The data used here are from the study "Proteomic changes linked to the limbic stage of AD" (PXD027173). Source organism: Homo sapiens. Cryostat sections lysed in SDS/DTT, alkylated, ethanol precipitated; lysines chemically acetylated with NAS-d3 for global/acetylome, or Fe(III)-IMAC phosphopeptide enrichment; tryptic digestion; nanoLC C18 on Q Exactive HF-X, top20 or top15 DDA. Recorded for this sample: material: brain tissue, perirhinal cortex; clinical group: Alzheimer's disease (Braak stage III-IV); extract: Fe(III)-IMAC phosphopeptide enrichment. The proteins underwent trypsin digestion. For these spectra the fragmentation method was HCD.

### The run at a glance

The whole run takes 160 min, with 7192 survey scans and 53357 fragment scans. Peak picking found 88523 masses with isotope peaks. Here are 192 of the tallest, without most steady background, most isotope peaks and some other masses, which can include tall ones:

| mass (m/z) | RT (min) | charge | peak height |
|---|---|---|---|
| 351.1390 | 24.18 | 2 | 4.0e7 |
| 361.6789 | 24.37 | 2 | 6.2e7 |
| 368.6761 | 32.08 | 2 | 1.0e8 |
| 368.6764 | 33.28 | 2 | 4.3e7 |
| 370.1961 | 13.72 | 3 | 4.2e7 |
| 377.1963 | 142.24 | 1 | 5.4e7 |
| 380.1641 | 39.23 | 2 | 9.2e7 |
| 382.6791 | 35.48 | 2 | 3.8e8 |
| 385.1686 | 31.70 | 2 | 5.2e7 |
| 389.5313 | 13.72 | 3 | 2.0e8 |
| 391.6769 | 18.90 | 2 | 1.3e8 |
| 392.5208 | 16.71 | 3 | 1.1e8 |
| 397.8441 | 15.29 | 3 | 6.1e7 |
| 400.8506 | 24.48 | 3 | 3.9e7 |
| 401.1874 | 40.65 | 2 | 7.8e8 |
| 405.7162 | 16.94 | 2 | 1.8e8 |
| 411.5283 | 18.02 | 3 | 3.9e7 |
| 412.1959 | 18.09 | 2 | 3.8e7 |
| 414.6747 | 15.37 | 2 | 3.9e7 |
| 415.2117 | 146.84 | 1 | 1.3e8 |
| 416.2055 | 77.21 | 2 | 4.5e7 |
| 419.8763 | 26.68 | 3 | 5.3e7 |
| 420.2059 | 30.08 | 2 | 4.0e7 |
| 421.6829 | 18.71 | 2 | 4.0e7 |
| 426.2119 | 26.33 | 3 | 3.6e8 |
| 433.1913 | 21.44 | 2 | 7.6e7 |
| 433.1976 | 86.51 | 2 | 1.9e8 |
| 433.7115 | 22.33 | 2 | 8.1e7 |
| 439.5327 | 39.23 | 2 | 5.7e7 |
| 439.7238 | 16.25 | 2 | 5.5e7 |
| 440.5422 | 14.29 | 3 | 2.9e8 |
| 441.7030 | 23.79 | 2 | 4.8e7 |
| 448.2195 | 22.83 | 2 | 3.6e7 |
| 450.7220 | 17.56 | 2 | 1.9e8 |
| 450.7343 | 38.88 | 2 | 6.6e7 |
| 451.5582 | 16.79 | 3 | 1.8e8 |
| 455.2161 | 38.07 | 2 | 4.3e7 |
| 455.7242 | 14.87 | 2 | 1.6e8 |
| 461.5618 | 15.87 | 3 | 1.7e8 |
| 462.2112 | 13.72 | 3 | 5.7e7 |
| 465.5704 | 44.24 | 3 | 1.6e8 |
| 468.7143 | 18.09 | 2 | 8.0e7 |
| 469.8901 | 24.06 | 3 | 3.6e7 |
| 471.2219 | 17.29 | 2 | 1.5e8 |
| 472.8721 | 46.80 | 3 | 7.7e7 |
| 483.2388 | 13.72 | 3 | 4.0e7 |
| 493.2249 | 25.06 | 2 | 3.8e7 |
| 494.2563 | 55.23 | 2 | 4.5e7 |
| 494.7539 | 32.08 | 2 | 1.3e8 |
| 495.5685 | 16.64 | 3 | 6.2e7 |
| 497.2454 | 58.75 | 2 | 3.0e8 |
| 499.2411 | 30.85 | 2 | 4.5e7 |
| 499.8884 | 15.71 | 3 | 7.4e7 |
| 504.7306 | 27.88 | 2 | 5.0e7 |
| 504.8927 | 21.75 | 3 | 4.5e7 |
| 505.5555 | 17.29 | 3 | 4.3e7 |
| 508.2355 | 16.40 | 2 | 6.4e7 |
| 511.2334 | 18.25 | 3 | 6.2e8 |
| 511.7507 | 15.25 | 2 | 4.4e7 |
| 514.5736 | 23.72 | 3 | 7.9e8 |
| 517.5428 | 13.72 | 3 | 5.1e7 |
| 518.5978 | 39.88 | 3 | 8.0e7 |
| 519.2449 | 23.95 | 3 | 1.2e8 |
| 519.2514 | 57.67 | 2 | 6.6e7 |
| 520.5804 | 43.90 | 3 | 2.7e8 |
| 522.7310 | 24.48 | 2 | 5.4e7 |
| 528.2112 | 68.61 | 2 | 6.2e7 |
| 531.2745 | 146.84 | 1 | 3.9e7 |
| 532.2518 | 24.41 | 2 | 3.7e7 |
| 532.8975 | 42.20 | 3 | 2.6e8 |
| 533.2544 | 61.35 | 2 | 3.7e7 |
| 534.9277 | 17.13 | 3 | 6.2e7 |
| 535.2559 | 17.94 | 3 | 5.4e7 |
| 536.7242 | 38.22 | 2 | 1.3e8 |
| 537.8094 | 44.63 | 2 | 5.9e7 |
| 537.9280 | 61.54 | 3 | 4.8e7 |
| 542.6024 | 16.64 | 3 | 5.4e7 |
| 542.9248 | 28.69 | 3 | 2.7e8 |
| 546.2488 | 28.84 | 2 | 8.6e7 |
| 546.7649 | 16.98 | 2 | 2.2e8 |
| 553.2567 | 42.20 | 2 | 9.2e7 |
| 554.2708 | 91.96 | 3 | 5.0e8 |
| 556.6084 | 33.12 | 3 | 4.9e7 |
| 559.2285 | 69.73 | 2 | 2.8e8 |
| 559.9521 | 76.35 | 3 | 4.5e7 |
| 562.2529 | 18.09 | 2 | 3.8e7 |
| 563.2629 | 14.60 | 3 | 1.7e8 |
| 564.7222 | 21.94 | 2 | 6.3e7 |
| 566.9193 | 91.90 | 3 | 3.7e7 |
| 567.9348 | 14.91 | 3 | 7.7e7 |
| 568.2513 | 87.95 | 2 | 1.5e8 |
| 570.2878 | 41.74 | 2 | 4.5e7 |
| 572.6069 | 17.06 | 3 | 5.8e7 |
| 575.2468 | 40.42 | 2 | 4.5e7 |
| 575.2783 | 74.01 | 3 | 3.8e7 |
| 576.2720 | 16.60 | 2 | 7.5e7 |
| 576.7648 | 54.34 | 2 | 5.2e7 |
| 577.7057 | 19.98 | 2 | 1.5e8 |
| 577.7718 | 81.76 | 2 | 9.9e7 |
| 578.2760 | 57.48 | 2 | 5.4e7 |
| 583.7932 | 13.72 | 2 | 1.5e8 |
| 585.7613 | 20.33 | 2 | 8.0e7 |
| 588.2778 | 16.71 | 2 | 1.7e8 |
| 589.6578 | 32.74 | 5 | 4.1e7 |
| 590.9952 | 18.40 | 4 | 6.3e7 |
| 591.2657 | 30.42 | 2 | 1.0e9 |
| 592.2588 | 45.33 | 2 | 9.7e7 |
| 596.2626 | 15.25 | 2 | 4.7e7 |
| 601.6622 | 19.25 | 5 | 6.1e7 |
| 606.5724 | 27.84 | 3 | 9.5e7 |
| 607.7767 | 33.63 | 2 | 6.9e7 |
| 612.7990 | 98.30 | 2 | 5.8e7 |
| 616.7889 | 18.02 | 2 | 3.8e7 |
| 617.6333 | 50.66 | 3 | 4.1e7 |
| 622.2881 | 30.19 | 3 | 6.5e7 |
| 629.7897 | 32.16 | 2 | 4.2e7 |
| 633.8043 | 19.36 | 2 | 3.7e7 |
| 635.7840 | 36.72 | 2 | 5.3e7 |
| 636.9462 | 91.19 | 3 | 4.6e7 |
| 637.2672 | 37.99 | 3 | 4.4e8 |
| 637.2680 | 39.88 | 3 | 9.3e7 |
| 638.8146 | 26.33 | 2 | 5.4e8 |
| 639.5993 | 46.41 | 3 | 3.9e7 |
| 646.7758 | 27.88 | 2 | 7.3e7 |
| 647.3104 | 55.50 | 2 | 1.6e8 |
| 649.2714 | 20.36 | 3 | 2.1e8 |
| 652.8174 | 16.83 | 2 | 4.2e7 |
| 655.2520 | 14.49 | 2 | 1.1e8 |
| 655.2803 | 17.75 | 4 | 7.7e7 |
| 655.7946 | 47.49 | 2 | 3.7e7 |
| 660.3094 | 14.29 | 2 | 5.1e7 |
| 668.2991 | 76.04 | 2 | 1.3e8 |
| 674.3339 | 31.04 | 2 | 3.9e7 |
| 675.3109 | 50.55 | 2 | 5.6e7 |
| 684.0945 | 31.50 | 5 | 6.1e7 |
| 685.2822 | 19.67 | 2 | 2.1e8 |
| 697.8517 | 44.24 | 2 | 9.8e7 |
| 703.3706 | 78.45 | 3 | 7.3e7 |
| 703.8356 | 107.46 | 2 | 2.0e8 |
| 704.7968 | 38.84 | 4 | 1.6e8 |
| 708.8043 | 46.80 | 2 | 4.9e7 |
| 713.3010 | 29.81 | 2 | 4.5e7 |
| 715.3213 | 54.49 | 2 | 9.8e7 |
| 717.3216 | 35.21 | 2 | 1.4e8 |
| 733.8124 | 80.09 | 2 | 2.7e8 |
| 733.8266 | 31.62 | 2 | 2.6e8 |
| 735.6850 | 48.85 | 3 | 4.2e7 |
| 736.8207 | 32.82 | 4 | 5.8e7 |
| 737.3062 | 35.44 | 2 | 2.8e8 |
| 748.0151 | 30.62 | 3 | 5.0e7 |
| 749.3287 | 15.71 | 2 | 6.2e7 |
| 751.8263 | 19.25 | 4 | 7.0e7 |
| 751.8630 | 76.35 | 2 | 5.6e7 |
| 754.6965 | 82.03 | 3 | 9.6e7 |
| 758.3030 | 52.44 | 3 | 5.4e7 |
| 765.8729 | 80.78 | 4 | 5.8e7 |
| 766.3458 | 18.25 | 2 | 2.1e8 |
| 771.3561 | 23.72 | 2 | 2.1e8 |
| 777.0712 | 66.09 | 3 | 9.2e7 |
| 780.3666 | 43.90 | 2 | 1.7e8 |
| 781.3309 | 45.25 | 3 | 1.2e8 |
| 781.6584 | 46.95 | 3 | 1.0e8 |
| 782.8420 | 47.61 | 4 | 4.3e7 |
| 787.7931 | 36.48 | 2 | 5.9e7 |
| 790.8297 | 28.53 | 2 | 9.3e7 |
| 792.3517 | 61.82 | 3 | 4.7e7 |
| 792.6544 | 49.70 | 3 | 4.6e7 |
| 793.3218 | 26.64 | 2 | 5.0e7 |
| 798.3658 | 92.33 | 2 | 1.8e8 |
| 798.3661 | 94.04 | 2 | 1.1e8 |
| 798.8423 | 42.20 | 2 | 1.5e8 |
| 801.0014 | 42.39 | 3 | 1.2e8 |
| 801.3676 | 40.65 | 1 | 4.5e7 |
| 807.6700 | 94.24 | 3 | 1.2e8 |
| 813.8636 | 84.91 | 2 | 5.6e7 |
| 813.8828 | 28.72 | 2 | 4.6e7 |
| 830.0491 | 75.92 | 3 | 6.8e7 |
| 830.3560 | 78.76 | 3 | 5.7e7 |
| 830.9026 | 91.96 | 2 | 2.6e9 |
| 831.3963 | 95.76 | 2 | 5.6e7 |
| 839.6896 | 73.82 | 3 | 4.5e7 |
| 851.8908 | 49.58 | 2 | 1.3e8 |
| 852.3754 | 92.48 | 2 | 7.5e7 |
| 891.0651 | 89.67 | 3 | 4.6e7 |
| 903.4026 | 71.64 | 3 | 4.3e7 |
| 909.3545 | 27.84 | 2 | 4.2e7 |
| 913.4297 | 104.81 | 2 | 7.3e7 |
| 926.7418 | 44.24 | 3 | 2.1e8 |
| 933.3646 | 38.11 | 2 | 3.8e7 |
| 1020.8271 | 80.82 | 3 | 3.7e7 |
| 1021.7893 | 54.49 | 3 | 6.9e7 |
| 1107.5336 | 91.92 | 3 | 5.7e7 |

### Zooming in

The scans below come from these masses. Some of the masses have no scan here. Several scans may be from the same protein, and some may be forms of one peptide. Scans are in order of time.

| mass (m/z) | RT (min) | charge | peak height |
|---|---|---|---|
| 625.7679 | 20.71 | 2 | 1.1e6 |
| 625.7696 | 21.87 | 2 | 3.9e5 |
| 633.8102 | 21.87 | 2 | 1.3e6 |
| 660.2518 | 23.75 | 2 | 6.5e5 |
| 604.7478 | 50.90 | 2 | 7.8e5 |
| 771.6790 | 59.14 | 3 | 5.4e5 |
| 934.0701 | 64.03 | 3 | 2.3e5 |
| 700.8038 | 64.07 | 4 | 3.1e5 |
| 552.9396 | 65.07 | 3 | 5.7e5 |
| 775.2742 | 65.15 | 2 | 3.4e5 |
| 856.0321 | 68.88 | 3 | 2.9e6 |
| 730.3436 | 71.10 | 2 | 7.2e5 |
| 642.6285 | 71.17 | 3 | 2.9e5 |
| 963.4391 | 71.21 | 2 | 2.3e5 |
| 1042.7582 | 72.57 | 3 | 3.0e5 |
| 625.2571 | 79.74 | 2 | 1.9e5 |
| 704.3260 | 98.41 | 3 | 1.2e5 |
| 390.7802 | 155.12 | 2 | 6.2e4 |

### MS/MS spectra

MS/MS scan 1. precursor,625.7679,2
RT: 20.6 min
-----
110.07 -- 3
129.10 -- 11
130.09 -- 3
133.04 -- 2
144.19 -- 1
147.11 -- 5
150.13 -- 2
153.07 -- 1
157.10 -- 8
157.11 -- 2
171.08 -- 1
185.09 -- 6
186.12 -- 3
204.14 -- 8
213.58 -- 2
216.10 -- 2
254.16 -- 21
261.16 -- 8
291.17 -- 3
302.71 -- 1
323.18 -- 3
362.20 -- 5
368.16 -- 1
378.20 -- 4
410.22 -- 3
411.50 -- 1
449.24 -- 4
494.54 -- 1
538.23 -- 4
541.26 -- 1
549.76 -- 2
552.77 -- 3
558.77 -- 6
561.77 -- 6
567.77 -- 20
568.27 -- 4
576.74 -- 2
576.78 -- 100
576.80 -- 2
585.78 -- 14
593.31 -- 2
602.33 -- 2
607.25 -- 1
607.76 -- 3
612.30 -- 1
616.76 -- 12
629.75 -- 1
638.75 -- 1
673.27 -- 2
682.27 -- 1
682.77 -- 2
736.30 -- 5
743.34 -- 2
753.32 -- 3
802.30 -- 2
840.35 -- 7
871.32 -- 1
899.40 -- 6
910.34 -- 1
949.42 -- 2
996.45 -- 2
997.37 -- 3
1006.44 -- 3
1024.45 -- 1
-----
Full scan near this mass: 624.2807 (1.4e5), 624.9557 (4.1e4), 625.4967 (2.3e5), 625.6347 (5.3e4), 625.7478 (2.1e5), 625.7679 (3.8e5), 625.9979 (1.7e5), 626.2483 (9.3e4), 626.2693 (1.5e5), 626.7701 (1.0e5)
Assignments: y1+ +K (147.11) | y2+ +G (204.14) | y3+ +G (261.16) | y4+ +T (362.20) | y5+ +S (449.24) | y6+ +Y (612.30) | y7+ +M (743.34) | y8+ +S(ph) (910.34) | y9+ +S (997.37) | b2+ +RP (254.16) | b6+ (802.30) | y1-H2O+ (129.10) | y1-NH3+ (130.09) | y2-H2O+ (186.12) | y9-H3PO4+ (899.40) | y10-H3PO4+ (996.45) | b3-H2O+ (323.18) | b4-H3PO4+ (410.22) | b5-H3PO4+ (541.26) | b7-H2O+ (871.32) | b9-H3PO4+ (949.42) | b10-H3PO4+ (1006.44) | prec-H3PO4++ (576.78) | prec-H2O++ (616.76) | PS-CO internal (157.10) | PS internal (185.09) | TGG internal (216.10)
Best candidate: RPSS(ph)MYSTGGK
Probability correct: 0.75
Competing matches: RPS(ph)SMYSTGGK (prob. 0.25)
Protein: Tripartite motif-containing protein 3 (TRIM3, O75382)

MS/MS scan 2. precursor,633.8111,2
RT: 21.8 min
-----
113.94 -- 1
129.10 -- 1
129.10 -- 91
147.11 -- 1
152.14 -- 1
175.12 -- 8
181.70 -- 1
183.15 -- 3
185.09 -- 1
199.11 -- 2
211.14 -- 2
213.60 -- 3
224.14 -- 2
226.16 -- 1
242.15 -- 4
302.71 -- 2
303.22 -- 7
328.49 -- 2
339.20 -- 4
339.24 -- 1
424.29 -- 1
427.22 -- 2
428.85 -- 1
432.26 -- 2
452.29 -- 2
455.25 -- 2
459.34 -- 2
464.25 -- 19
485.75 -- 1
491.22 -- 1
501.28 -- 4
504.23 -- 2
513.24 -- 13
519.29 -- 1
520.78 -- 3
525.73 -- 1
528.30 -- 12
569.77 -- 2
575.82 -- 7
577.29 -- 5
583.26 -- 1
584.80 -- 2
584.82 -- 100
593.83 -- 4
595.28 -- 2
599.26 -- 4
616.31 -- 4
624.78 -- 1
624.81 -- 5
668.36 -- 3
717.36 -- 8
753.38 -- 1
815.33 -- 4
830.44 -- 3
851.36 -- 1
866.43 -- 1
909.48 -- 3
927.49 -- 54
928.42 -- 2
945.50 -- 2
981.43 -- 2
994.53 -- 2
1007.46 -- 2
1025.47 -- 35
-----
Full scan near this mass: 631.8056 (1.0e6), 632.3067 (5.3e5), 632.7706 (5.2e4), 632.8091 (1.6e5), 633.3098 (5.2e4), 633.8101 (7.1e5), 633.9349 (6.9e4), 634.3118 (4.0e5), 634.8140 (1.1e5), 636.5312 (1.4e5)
Assignments: y1+ +R (175.12) | y2+ +K (303.22) | y3+ +E (432.26) | y4+ +S(ph) (599.26) | y6+ +TD (815.33) | y7+ +L (928.42) | y8+ +P (1025.47) | y8++ (513.24) | y9++ +K (577.29) | b2+ +(ac)-AK (242.15) | b3+ +P (339.20) | b4+ +L (452.29) | b6+ +TD (668.36) | y4-H3PO4+ (501.28) | y5-H3PO4+ (616.31) | y6-H3PO4+ (717.36) | y7-H3PO4+ (830.44) | y8-H3PO4+ (927.49) | y8-H2O+ (1007.46) | y8-H3PO4++ (464.25) | y8-H2O++ (504.23) | y9-H3PO4++ (528.30) | b2-H2O+ (224.14) | b8-H3PO4+ (866.43) | b9-H3PO4+ (994.53) | a4+ (424.29) | prec-H3PO4++ (584.82) | prec-H2O++ (624.81) | PL-CO internal (183.15) | PL internal (211.14) | KP internal (226.16) | KPL internal (339.24) | PLTD internal (427.22)
Best candidate: (ac)-AKPLTDS(ph)EKR
Probability correct: 0.99
Protein: Glycogen phosphorylase, brain form (PYGB, P11216)

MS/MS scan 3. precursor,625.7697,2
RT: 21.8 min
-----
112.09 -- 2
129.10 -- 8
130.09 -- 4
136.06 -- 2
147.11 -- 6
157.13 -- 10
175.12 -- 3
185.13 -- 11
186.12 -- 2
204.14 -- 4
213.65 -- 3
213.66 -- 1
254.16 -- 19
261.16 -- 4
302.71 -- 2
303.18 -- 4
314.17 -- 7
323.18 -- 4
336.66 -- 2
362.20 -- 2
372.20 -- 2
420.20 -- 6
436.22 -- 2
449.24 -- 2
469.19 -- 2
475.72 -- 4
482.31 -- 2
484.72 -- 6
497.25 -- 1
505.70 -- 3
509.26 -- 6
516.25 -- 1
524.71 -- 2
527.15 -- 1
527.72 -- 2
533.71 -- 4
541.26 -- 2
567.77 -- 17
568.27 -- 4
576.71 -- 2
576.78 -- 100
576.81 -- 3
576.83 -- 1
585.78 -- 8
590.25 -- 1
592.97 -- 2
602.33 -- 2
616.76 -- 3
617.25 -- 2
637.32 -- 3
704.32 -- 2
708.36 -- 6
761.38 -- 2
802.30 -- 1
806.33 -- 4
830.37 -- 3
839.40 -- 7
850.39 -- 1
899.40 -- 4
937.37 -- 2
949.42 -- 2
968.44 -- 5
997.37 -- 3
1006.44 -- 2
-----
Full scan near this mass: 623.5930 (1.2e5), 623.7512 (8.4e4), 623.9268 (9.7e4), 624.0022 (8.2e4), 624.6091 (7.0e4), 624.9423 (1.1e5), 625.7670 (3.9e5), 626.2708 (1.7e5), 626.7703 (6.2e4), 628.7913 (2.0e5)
Assignments: y1+ +K (147.11) | y2+ +G (204.14) | y3+ +G (261.16) | y4+ +T (362.20) | y5+ +S (449.24) | y8+ +SMY (830.37) | y9+ +S(ph) (997.37) | b2+ +RP (254.16) | b6+ (802.30) | y1-H2O+ (129.10) | y1-NH3+ (130.09) | y2-H2O+ (186.12) | y9-H3PO4+ (899.40) | b3-H3PO4+ (323.18) | b6-H3PO4+ (704.32) | b9-H3PO4+ (949.42) | b10-H3PO4+ (1006.44) | prec-H3PO4++ (576.78) | prec-H2O++ (616.76) | prec-NH3++ (617.25) | immonium R-NH3 (112.09)
Best candidate: RPS(ph)SMYSTGGK
Probability correct: 0.95
Protein: Tripartite motif-containing protein 3 (TRIM3, O75382)
Another precursor seems to contribute: ALEMAQHS(ph)QR (2+), giving y1+ (175.12) | b2+ (185.13) | y2+ (303.18) | b3+ (314.17) | b5+ (516.25) | y6+ (806.33) | y7+ (937.37)

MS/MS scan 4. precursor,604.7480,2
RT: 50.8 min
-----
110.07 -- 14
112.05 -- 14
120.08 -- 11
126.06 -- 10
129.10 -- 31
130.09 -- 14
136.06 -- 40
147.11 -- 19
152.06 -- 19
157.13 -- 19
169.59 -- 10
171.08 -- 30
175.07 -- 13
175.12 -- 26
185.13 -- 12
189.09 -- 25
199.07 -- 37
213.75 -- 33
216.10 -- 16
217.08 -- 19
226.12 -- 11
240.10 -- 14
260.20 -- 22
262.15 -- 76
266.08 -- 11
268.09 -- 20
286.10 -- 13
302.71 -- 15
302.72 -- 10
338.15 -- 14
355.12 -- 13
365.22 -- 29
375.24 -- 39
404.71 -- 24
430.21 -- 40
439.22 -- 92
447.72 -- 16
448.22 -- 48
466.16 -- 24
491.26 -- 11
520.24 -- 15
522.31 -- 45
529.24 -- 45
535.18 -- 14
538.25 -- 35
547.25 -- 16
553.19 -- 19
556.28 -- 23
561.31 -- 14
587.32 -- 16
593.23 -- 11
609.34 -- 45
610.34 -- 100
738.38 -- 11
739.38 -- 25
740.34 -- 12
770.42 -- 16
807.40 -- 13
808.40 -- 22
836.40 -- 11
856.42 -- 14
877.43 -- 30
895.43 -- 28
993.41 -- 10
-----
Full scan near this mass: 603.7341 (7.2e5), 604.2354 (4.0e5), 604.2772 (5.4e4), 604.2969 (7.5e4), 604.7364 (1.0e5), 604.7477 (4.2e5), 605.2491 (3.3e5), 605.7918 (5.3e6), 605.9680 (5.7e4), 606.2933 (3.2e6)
Assignments: y1+ +R (175.12) | y2+ +S (262.15) | y3+ +I (375.24) | y4+ +F (522.31) | y5+ +S (609.34) | y6+ +E (738.38) | b2+ +ES (217.08) | y7-H3PO4+ (807.40) | y8-H3PO4++ (447.72) | b2-H2O+ (199.07) | b3-H2O+ (286.10) | a2+ (189.09) | immonium F (120.08)
Best candidate: ESSS(ph)ESFISR
Probability correct: 0.90
Competing matches: ESS(ph)SESFISR (prob. 0.05)
Protein: Rabankyrin-5 (ANKFY1, Q9P2R3)

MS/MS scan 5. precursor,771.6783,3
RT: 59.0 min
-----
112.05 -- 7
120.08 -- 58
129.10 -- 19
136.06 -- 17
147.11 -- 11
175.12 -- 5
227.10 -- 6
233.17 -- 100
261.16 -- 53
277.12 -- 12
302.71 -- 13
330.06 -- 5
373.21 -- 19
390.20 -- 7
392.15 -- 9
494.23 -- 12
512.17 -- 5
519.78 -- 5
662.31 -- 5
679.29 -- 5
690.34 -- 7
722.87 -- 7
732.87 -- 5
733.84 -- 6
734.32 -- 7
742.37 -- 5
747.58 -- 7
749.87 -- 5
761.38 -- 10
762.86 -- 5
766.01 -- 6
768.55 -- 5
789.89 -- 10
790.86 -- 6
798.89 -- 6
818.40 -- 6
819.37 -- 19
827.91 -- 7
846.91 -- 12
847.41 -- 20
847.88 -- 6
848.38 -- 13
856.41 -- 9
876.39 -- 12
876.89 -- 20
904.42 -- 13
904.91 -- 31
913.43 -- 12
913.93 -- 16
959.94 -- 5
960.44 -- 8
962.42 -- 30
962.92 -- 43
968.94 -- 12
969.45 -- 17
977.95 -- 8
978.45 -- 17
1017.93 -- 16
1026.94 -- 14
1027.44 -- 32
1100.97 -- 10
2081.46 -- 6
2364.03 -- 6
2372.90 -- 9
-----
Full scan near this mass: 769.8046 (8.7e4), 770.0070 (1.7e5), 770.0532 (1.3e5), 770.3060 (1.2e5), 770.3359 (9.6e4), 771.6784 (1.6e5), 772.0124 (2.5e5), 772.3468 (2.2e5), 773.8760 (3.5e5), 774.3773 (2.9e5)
Assignments: y1+ +K (147.11) | y3+ +PE (373.21) | y15++ (733.84) | y17++ +GG (790.86) | y18++ +G (819.37) | y19++ +G (847.88) | y20++ +G (876.39) | y21++ +G (904.91) | y22++ +D (962.42) | y23++ +E (1026.94) | b2+ +LF (261.16) | b3+ +E (390.20) | y1-H2O+ (129.10) | y19-H3PO4++ (798.89) | y22-H3PO4++ (913.43) | y23-H3PO4++ (977.95) | y23-H2O++ (1017.93) | a2+ (233.17) | prec-NH3+++ (766.01) | PE internal (227.10) | FE internal (277.12) | FED internal (392.15) | immonium F (120.08) | y20++ isotope (876.89) | y22-H3PO4++ isotope (913.93) | y22++ isotope (962.92) | y23-H3PO4++ isotope (978.45) | y23++ isotope (1027.44)
Best candidate: LFEDGGGGGGGSGGGGRPTLSS(ph)PEK
Probability correct: 0.60
Competing matches: LFEDGGGGGGGSGGGGRPTLS(ph)SPEK (prob. 0.15); LFEDGGGGGGGSGGGGRPT(ph)LSSPEK (prob. 0.05); LFEDGGGGGGGS(ph)GGGGRPTLSSPEK (prob. 0.05)
Protein: SLIT and NTRK-like protein 3 (SLITRK3, O94933)

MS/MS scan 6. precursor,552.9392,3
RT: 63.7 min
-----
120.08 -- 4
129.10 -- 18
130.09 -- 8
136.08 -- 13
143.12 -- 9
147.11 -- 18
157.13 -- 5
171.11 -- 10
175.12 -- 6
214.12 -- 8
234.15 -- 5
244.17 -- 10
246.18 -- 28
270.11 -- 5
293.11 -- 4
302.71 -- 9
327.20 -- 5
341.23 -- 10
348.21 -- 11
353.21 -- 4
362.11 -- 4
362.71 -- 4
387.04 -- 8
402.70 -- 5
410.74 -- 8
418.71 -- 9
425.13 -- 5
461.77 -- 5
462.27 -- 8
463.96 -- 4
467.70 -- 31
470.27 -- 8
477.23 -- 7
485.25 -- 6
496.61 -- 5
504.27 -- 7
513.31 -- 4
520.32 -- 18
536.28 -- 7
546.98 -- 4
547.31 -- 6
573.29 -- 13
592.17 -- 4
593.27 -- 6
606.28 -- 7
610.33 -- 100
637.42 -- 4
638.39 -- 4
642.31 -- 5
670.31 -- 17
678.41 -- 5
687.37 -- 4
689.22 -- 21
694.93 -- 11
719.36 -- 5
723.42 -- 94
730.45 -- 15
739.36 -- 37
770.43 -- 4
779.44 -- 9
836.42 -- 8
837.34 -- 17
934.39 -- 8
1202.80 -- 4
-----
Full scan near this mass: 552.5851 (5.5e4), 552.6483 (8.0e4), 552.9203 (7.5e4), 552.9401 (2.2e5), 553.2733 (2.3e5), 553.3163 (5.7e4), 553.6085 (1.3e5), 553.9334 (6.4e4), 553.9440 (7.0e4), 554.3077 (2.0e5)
Assignments: y1+ +K (147.11) | y2+ +V (246.18) | y5+ +PDD (573.29) | y7+ +PS(ph) (837.34) | y8+ +P (934.39) | y8++ (467.70) | b3+ +ALR (341.23) | b6+ +PGD (610.33) | b7+ +L (723.42) | b8++ +P (410.74) | y1-H2O+ (129.10) | y1-NH3+ (130.09) | y6-H3PO4+ (642.31) | y7-H3PO4+ (739.36) | y8-H3PO4+ (836.42) | y8-H3PO4++ (418.71) | b7-H2O++ (353.21) | a2+ (157.13) | PGD internal (270.11) | PPS(ph) internal (362.11) | PS(ph)PDD internal (592.17) | PPS(ph)PDD internal (689.22)
Best candidate: ALRPGDLPPS(ph)PDDVK
Probability correct: 0.99
Protein: Tripartite motif-containing protein 3 (TRIM3, O75382)

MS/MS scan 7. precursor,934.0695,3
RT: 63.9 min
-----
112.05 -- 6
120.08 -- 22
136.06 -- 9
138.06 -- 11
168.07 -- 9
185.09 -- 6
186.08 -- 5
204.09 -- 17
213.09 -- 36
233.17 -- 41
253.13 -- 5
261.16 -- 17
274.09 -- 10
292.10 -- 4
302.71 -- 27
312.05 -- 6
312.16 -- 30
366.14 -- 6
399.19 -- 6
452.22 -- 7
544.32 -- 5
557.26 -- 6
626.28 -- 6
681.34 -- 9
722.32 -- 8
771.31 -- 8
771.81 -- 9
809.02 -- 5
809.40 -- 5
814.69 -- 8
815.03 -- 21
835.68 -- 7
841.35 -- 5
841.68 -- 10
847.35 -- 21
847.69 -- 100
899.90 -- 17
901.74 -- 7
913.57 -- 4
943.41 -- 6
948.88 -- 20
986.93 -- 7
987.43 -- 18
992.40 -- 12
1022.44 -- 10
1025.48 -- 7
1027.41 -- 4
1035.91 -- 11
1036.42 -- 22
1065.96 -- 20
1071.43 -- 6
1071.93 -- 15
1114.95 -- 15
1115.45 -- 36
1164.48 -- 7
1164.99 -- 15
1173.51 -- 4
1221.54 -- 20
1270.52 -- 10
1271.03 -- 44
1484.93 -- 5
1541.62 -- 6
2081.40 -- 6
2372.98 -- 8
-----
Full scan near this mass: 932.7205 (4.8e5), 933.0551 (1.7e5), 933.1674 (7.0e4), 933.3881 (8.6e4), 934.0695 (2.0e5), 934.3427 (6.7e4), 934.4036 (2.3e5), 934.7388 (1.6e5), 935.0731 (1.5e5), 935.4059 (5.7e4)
Assignments: y2+ +PH (253.13) | y7+ (681.34) | y9+ +GA (809.40) | y11+ +SE (1025.48) | y15+ (1541.62) | y15++ (771.31) | y18++ +PEE (948.88) | y19++ +S (992.40) | y20++ +S (1035.91) | y21++ +A (1071.43) | y22++ +S (1114.95) | y23++ +V (1164.48) | y25++ +PD (1270.52) | y25+++ (847.35) | b2+ +FL (261.16) | y15-H3PO4++ (722.32) | y18-H3PO4++ (899.90) | y19-H3PO4++ (943.41) | y20-H3PO4++ (986.93) | y20-NH3++ (1027.41) | y21-H3PO4++ (1022.44) | y22-H3PO4++ (1065.96) | y25-H3PO4++ (1221.54) | a2+ (233.17) | PDV internal (312.16) | PDVS internal (399.19) | PDVSAS internal (557.26) | immonium F (120.08) | y15++ isotope (771.81) | y20++ isotope (1036.42) | y22++ isotope (1115.45) | y23++ isotope (1164.99)
Best candidate: FLPDVSASSPEEPHS(ph)DSEGAGSGARPH
Probability correct: 0.85
Protein: Reticulophagy regulator 2 (RETREG2, Q8NC44)

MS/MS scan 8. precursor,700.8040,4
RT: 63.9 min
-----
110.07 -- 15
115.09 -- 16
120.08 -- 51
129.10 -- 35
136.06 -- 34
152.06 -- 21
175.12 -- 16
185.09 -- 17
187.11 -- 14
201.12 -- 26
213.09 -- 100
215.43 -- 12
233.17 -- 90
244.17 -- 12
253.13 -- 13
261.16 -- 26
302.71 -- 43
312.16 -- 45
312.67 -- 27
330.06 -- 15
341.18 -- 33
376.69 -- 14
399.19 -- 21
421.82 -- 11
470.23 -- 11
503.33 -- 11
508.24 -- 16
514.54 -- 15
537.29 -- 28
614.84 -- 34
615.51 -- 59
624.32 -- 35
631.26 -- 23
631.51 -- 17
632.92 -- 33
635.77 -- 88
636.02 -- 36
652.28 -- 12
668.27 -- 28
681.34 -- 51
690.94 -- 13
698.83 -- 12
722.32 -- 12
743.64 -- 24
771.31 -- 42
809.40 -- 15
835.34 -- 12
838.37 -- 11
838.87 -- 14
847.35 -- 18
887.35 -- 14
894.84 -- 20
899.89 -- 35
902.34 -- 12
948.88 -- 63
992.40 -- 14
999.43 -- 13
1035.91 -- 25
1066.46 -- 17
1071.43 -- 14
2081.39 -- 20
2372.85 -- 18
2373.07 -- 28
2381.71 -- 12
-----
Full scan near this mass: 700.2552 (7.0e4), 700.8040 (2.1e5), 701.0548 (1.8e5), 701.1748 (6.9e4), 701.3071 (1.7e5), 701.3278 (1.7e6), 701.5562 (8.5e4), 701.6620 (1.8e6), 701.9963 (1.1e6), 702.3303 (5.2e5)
The same neutral mass as scan 7, in a different charge state and at about the same time. The peaks in common include scan 7's y7+, y9+, y15++, y18++, y19++, y20++, y21++ and y25+++.
Assignments: y2+ +PH (253.13) | y5+ +GAR (537.29) | y6+ +S (624.32) | y6++ (312.67) | y7+ +G (681.34) | y7++ (341.18) | y8++ +A (376.69) | y9+ +G (809.40) | y15++ (771.31) | y15+++ (514.54) | y18++ +PEE (948.88) | y18+++ (632.92) | y19++ +S (992.40) | y20++ +S (1035.91) | y20+++ (690.94) | y21++ +A (1071.43) | y22+++ +S (743.64) | y25+++ +PDV (847.35) | y25++++ (635.77) | b2+ +FL (261.16) | y15-H3PO4++ (722.32) | y18-H3PO4++ (899.89) | a2+ (233.17) | SP internal (185.09) | VS internal (187.11) | PD internal (213.09) | PDV internal (312.16) | PDVS internal (399.19) | PDVSA internal (470.23) | immonium H (110.07) | immonium F (120.08) | y25++++ isotope (636.02)
Best candidate: FLPDVSASSPEEPHS(ph)DSEGAGSGARPH
Probability correct: 0.55
Competing matches: FLPDVSASSPEEPHSDS(ph)EGAGSGARPH (prob. 0.45)
Protein: Reticulophagy regulator 2 (RETREG2, Q8NC44)

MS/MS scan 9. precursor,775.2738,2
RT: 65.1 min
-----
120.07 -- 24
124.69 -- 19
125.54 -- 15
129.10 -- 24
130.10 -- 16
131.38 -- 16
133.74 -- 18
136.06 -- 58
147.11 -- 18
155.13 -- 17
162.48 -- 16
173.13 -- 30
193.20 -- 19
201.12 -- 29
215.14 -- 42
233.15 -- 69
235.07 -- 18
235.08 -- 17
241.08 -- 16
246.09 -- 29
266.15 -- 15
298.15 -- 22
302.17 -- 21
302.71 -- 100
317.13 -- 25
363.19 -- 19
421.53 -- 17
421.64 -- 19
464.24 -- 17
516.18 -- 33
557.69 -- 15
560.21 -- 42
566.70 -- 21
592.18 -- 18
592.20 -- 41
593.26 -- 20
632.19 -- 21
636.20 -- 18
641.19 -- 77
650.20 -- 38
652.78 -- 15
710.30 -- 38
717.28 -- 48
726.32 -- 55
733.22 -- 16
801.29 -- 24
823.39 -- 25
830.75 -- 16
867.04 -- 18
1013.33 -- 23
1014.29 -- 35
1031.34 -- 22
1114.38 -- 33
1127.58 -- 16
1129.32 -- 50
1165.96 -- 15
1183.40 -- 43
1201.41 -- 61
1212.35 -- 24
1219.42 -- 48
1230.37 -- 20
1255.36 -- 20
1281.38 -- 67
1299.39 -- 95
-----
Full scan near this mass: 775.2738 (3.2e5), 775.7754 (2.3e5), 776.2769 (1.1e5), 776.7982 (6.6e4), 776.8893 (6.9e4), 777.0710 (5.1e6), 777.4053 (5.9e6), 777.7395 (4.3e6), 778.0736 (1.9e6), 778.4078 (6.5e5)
Assignments: y1+ +T (120.07) | y2+ +L (233.15) | b3+ +MGG (246.09) | b4+ +A (317.13) | b7+ +GGE (560.21) | b11+ (1014.29) | b12+ +D (1129.32) | b13+ +T (1230.37) | y2-H2O+ (215.14) | y3-H2O+ (302.17) | b10-H3PO4+ (801.29) | b12-H3PO4+ (1031.34) | b13-H2O+ (1212.35) | b14-H3PO4+ (1219.42) | b14-H2O+ (1299.39)
Best candidate: MGGAGGEGS(ph)DDDTSLT
Probability correct: 0.99
Protein: START domain-containing protein 10 (STARD10, Q9Y365)

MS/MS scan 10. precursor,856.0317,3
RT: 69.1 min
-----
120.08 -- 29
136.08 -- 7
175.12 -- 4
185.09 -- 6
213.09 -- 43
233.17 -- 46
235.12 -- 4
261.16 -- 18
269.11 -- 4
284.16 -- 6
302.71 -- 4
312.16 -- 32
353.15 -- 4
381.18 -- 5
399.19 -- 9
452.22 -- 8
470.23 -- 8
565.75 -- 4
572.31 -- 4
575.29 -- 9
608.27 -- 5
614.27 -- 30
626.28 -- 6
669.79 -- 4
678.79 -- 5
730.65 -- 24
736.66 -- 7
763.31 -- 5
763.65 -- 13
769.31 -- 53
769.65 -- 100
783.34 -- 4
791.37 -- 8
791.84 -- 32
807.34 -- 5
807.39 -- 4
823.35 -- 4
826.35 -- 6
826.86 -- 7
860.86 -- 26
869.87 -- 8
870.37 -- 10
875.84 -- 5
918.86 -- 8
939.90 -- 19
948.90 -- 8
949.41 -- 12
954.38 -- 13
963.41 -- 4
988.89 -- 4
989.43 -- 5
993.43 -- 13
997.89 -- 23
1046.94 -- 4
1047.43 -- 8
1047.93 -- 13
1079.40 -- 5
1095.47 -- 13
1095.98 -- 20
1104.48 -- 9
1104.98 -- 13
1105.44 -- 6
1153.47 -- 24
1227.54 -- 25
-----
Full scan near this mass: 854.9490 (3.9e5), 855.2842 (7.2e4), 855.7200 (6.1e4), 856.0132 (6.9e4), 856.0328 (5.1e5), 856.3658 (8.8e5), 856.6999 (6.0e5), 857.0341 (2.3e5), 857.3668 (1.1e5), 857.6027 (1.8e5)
Relative to scan 7, the neutral mass is about 234.11 Da lighter. The peaks in common include scan 7's b2+. Moved by the same mass, divided by the ion's charge: that scan's y9+ to 575.29 (y7+ here), y11+ to 791.37 (y9+ here), y20++ to 918.86 (y18++ here), y21++ to 954.38 (y19++ here), y22++ to 997.89 (y20++ here).
Assignments: y1+ +R (175.12) | y7+ (575.29) | y9+ +SE (791.37) | y11+ +SD (993.43) | y12++ +H (565.75) | y13+ +P (1227.54) | y13++ (614.27) | y14++ +E (678.79) | y16++ +PE (791.84) | y18++ +SS(ph) (918.86) | y19++ +A (954.38) | y20++ +S (997.89) | y21++ +V (1047.43) | y23++ +PD (1153.47) | y23+++ (769.31) | b2+ +FL (261.16) | b5+ +PDV (572.31) | y14-H2O++ (669.79) | y17-H3PO4++ (826.35) | y18-H3PO4++ (869.87) | y20-H3PO4++ (948.90) | y20-H2O++ (988.89) | y23-H3PO4++ (1104.48) | a2+ (233.17) | PDV internal (312.16) | PDVS internal (399.19) | PDVSA internal (470.23) | immonium F (120.08) | y23+++ isotope (769.65) | y17-H3PO4++ isotope (826.86) | y18-H3PO4++ isotope (870.37) | y20-H3PO4++ isotope (949.41) | y21++ isotope (1047.93) | y23-H3PO4++ isotope (1104.98)
Best candidate: FLPDVSASS(ph)PEEPHSDSEGAGSGAR
Probability correct: 0.95
Protein: Reticulophagy regulator 2 (RETREG2, Q8NC44)

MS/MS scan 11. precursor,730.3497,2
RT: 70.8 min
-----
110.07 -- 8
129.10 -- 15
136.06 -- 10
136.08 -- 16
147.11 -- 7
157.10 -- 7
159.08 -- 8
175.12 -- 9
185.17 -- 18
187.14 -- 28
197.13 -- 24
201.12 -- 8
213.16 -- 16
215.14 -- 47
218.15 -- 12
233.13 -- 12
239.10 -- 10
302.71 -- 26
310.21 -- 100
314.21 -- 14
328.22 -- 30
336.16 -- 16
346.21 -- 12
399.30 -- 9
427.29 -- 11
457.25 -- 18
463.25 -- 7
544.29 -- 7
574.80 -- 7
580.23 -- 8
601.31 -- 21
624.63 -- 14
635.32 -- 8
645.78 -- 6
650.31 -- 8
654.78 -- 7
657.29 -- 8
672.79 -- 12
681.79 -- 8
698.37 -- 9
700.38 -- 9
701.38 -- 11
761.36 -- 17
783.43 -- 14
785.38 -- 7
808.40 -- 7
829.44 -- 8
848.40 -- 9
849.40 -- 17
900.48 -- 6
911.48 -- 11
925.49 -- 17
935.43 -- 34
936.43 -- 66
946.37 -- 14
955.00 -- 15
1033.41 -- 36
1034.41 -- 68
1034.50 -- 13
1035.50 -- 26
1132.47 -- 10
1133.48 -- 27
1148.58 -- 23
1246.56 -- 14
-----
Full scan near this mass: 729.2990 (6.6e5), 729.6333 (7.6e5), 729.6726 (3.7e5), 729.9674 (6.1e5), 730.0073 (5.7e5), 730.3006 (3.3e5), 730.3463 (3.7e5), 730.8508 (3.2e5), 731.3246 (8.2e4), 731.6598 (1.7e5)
Assignments: y1+ +K (147.11) | y2+ +A (218.15) | y4+ +GA (346.21) | y7+ +GTM (635.32) | y10+ +SGS(ph) (946.37) | y11+ +S (1033.41) | y12+ +V (1132.47) | b2+ +IT (215.14) | b3+ +L (328.22) | b4+ +V (427.29) | y1-H2O+ (129.10) | y2-NH3+ (201.12) | y9-H3PO4+ (761.36) | y10-H3PO4+ (848.40) | y11-H3PO4+ (935.43) | y12-H3PO4+ (1034.50) | b2-H2O+ (197.13) | b3-H2O+ (310.21) | a2+ (187.14) | a4+ (399.30) | TLV internal (314.21)
Best candidate: ITLVSSGS(ph)GTMGAAK
Probability correct: 0.85
Competing matches: ITLVSS(ph)GSGTMGAAK (prob. 0.10)
Protein: Flotillin-1 (FLOT1, O75955)

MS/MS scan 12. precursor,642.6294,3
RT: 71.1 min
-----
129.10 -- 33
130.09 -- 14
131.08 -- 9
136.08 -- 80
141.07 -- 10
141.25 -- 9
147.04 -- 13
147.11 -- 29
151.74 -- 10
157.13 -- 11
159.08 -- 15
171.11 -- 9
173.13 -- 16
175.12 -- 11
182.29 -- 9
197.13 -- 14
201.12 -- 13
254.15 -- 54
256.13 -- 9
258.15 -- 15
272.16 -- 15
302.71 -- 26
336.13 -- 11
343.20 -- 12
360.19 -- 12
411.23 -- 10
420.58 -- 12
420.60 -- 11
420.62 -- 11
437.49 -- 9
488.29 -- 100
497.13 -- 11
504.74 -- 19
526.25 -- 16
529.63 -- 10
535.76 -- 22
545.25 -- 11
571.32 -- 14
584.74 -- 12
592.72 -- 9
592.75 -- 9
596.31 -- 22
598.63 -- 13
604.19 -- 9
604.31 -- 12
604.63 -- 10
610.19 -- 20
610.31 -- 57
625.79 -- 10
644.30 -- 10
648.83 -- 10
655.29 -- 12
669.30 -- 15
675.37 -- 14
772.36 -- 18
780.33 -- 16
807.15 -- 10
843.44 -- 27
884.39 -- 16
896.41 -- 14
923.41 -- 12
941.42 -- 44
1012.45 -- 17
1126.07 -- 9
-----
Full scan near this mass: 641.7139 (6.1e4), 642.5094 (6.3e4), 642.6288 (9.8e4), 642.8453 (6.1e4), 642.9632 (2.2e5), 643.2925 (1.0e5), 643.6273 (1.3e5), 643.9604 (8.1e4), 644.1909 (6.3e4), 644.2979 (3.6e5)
Assignments: y1+ +K (147.11) | y4+ +PPF (488.29) | y5+ +T(ph) (669.30) | y7+ +SQ (884.39) | y8+ +G (941.42) | y9+ +A (1012.45) | b2+ +AS (159.08) | b3+ +I (272.16) | b4+ +A (343.20) | y1-H2O+ (129.10) | y1-NH3+ (130.09) | y5-H3PO4+ (571.32) | y6-NH3+ (780.33) | y8-H3PO4+ (843.44) | y8-H2O+ (923.41) | b2-H2O+ (141.07) | b3-H2O+ (254.15) | b10-H2O+ (896.41) | a2+ (131.08) | GPT internal (256.13)
Best candidate: ASIANSDGPTAGSQT(ph)PPFK
Probability correct: 0.99
Protein: Phosphatase and actin regulator 2 (PHACTR2, O75167)

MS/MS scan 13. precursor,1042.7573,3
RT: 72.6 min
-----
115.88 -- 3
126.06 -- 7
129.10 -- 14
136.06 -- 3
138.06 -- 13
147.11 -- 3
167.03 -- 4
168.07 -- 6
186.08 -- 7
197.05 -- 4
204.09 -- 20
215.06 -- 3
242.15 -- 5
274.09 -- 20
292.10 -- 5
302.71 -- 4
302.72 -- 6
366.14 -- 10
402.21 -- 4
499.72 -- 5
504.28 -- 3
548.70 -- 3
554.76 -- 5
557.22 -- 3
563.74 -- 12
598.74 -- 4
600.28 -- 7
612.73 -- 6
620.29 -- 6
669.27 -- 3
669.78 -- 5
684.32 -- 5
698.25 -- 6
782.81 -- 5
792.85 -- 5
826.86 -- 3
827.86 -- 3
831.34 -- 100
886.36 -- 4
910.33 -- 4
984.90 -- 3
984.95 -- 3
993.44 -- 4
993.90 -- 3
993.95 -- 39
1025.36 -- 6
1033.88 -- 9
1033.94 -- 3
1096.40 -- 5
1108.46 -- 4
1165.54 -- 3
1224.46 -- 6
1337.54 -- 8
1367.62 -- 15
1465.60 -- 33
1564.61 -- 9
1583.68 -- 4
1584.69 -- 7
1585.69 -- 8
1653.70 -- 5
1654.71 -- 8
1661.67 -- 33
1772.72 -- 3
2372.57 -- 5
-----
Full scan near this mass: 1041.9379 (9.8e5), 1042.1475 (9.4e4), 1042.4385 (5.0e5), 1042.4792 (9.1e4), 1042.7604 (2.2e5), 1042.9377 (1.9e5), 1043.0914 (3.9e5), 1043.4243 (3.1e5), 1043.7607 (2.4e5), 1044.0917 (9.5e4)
Assignments: y4+ (504.28) | y8+ (993.44) | y9+ +D (1108.46) | y13+ (1564.61) | y13++ (782.81) | y14+ +P (1661.67) | y14++ (831.34) | b4+ (402.21) | b6+ +S(ph)E (698.25) | b8+ +PD (910.33) | b9+ +D (1025.36) | b10+ +A (1096.40) | b10++ (548.70) | b11+ +Q (1224.46) | b11++ (612.73) | b12+ +L (1337.54) | b12++ (669.27) | b13+ +Q (1465.60) | b6-H3PO4+ (600.28) | b10-H3PO4++ (499.72) | b11-H3PO4++ (563.74) | b12-H3PO4++ (620.29) | b13-H3PO4+ (1367.62) | b13-H3PO4++ (684.32) | b16-NH3++ (886.36) | QL internal (242.15)
Best candidate: TSRGS(ph)EPDDAQLQPPEDDDMNEDTVER
Probability correct: 0.60
Competing matches: TS(ph)RGSEPDDAQLQPPEDDDMNEDTVER (prob. 0.25); T(ph)SRGSEPDDAQLQPPEDDDMNEDTVER (prob. 0.05)
Protein: RELT-like protein 2 (RELL2, Q8NC24)

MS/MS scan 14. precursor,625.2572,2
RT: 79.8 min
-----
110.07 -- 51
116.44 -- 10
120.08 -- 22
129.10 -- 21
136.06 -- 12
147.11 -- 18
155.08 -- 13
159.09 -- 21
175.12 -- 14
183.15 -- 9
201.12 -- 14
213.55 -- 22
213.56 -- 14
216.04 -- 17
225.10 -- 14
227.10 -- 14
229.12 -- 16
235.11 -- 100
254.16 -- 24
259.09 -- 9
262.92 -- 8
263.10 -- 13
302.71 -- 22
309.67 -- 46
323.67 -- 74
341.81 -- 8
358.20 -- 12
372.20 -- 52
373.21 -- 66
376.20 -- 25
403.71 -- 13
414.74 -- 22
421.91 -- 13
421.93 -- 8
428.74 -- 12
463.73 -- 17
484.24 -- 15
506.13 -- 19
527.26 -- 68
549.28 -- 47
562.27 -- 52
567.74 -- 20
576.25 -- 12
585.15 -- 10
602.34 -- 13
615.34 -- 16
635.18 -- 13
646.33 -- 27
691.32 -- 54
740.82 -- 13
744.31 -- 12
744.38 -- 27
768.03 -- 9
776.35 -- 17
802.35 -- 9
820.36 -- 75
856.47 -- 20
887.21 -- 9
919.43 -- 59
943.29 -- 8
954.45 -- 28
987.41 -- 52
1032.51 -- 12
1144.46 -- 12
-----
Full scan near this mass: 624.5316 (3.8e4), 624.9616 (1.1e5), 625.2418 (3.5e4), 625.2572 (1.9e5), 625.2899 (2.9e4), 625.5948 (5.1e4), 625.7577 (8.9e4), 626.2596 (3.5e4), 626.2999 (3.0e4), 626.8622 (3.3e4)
Assignments: y1+ +K (147.11) | y3+ +PE (373.21) | y5+ +LE (615.34) | y6+ +E (744.38) | y7+ +Y(ph) (987.41) | y8++ +F (567.74) | b2+ +DF (263.10) | b3+ +Y(ph) (506.13) | b4+ +E (635.18) | y1-H2O+ (129.10) | y4-H2O+ (484.24) | a2+ (235.11) | immonium F (120.08) | immonium Y(ph) (216.04)
Best candidate: DFY(ph)ELEPEK
Probability correct: 0.99
Protein: Glycogen phosphorylase, brain form (PYGB, P11216)

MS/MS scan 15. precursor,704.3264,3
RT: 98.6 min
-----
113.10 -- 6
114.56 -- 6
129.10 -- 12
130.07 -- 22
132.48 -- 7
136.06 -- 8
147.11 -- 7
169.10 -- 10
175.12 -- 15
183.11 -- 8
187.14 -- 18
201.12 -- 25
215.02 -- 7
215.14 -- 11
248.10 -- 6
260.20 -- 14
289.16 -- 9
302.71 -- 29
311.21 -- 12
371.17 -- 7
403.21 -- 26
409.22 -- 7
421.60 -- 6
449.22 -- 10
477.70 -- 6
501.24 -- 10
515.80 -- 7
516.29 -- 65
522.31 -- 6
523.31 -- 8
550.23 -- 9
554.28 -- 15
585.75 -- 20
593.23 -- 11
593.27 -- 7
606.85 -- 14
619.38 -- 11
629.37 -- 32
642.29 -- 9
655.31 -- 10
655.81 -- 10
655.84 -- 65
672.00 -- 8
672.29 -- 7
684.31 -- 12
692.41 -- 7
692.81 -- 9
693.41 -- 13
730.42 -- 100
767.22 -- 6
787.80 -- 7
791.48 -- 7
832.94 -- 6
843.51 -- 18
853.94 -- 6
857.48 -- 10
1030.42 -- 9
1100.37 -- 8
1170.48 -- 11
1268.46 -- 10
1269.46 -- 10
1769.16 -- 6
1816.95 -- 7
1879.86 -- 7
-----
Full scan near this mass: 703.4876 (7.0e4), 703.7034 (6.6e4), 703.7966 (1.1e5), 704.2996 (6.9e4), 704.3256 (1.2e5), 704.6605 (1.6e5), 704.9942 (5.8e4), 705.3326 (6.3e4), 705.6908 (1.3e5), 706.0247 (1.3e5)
Assignments: y1+ +R (175.12) | y2+ +N (289.16) | y3+ +N (403.21) | y4+ +L (516.29) | y5+ +L (629.37) | y6+ +T (730.42) | y7+ +I (843.51) | b9+ (1100.37) | b11+ +PA (1268.46) | b10-H3PO4++ (550.23) | b11-H3PO4+ (1170.48) | b11-H3PO4++ (585.75) | b12-H3PO4++ (642.29) | b13-H3PO4++ (692.81) | b11+ isotope (1269.46)
Best candidate: GT(ph)PQT(ph)PKDDPAITLLNNR
Probability correct: 0.99
Protein: Metal transporter CNNM1 (CNNM1, Q9NRU3)

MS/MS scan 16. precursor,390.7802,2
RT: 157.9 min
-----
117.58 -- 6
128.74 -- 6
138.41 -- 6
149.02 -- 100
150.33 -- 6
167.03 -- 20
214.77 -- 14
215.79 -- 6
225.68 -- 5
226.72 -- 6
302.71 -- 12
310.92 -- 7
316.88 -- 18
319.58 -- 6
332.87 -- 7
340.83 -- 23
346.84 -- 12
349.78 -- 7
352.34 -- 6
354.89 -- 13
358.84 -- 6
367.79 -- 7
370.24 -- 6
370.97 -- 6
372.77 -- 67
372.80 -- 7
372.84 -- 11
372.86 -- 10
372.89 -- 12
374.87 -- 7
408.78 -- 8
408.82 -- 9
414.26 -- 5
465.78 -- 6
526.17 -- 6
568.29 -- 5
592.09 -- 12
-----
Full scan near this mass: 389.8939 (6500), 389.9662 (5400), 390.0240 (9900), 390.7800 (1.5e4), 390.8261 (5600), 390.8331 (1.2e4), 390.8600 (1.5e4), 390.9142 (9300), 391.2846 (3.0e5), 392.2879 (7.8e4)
Assignments: nothing assigned
Best candidate: unassigned

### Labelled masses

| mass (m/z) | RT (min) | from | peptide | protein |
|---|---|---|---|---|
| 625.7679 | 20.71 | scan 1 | RPSS(ph)MYSTGGK (site uncertain) | TRIM3 |
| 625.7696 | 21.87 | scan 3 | RPS(ph)SMYSTGGK | TRIM3 |
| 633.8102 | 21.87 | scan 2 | (ac)-AKPLTDS(ph)EKR | PYGB |
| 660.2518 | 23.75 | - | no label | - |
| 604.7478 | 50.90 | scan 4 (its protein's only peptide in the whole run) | ESSS(ph)ESFISR (site uncertain) | ANKFY1 (rests on one peptide) |
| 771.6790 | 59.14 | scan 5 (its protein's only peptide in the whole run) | LFEDGGGGGGGSGGGGRPTLSS(ph)PEK (site uncertain) | SLITRK3 (rests on one peptide) |
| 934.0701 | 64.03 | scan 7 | FLPDVSASSPEEPHS(ph)DSEGAGSGARPH | RETREG2 |
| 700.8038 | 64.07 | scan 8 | FLPDVSASSPEEPHS(ph)DSEGAGSGARPH (site uncertain) | RETREG2 |
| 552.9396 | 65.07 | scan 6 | ALRPGDLPPS(ph)PDDVK | TRIM3 |
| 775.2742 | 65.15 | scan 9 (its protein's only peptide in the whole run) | MGGAGGEGS(ph)DDDTSLT | STARD10 (rests on one peptide) |
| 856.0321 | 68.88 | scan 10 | FLPDVSASS(ph)PEEPHSDSEGAGSGAR | RETREG2 |
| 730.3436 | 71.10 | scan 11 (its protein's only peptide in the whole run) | ITLVSSGS(ph)GTMGAAK (site uncertain) | FLOT1 (rests on one peptide) |
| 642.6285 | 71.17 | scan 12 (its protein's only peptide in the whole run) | ASIANSDGPTAGSQT(ph)PPFK | PHACTR2 (rests on one peptide) |
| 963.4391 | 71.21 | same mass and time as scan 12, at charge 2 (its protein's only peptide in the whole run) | ASIANSDGPTAGSQT(ph)PPFK | PHACTR2 (rests on one peptide) |
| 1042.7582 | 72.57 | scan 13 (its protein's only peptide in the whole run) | TSRGS(ph)EPDDAQLQPPEDDDMNEDTVER (site uncertain) | RELL2 (rests on one peptide) |
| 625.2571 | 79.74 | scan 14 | DFY(ph)ELEPEK | PYGB |
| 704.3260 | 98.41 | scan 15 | GT(ph)PQT(ph)PKDDPAITLLNNR | CNNM1 |
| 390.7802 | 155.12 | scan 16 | no label | - |

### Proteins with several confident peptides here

- Scans 1, 3 and 6: 2 peptides of Tripartite motif-containing protein 3 (TRIM3, O75382). These scans cover residues 418-432 and 452-462 of its 744 residues.
- Scans 2 and 14: 2 peptides of Glycogen phosphorylase, brain form (PYGB, P11216). These scans cover residues 2-11 and 471-479 of its 843 residues.
- Scans 7, 8 and 10: 2 peptides of Reticulophagy regulator 2 (RETREG2, Q8NC44). These scans cover residues 124-150 of its 543 residues.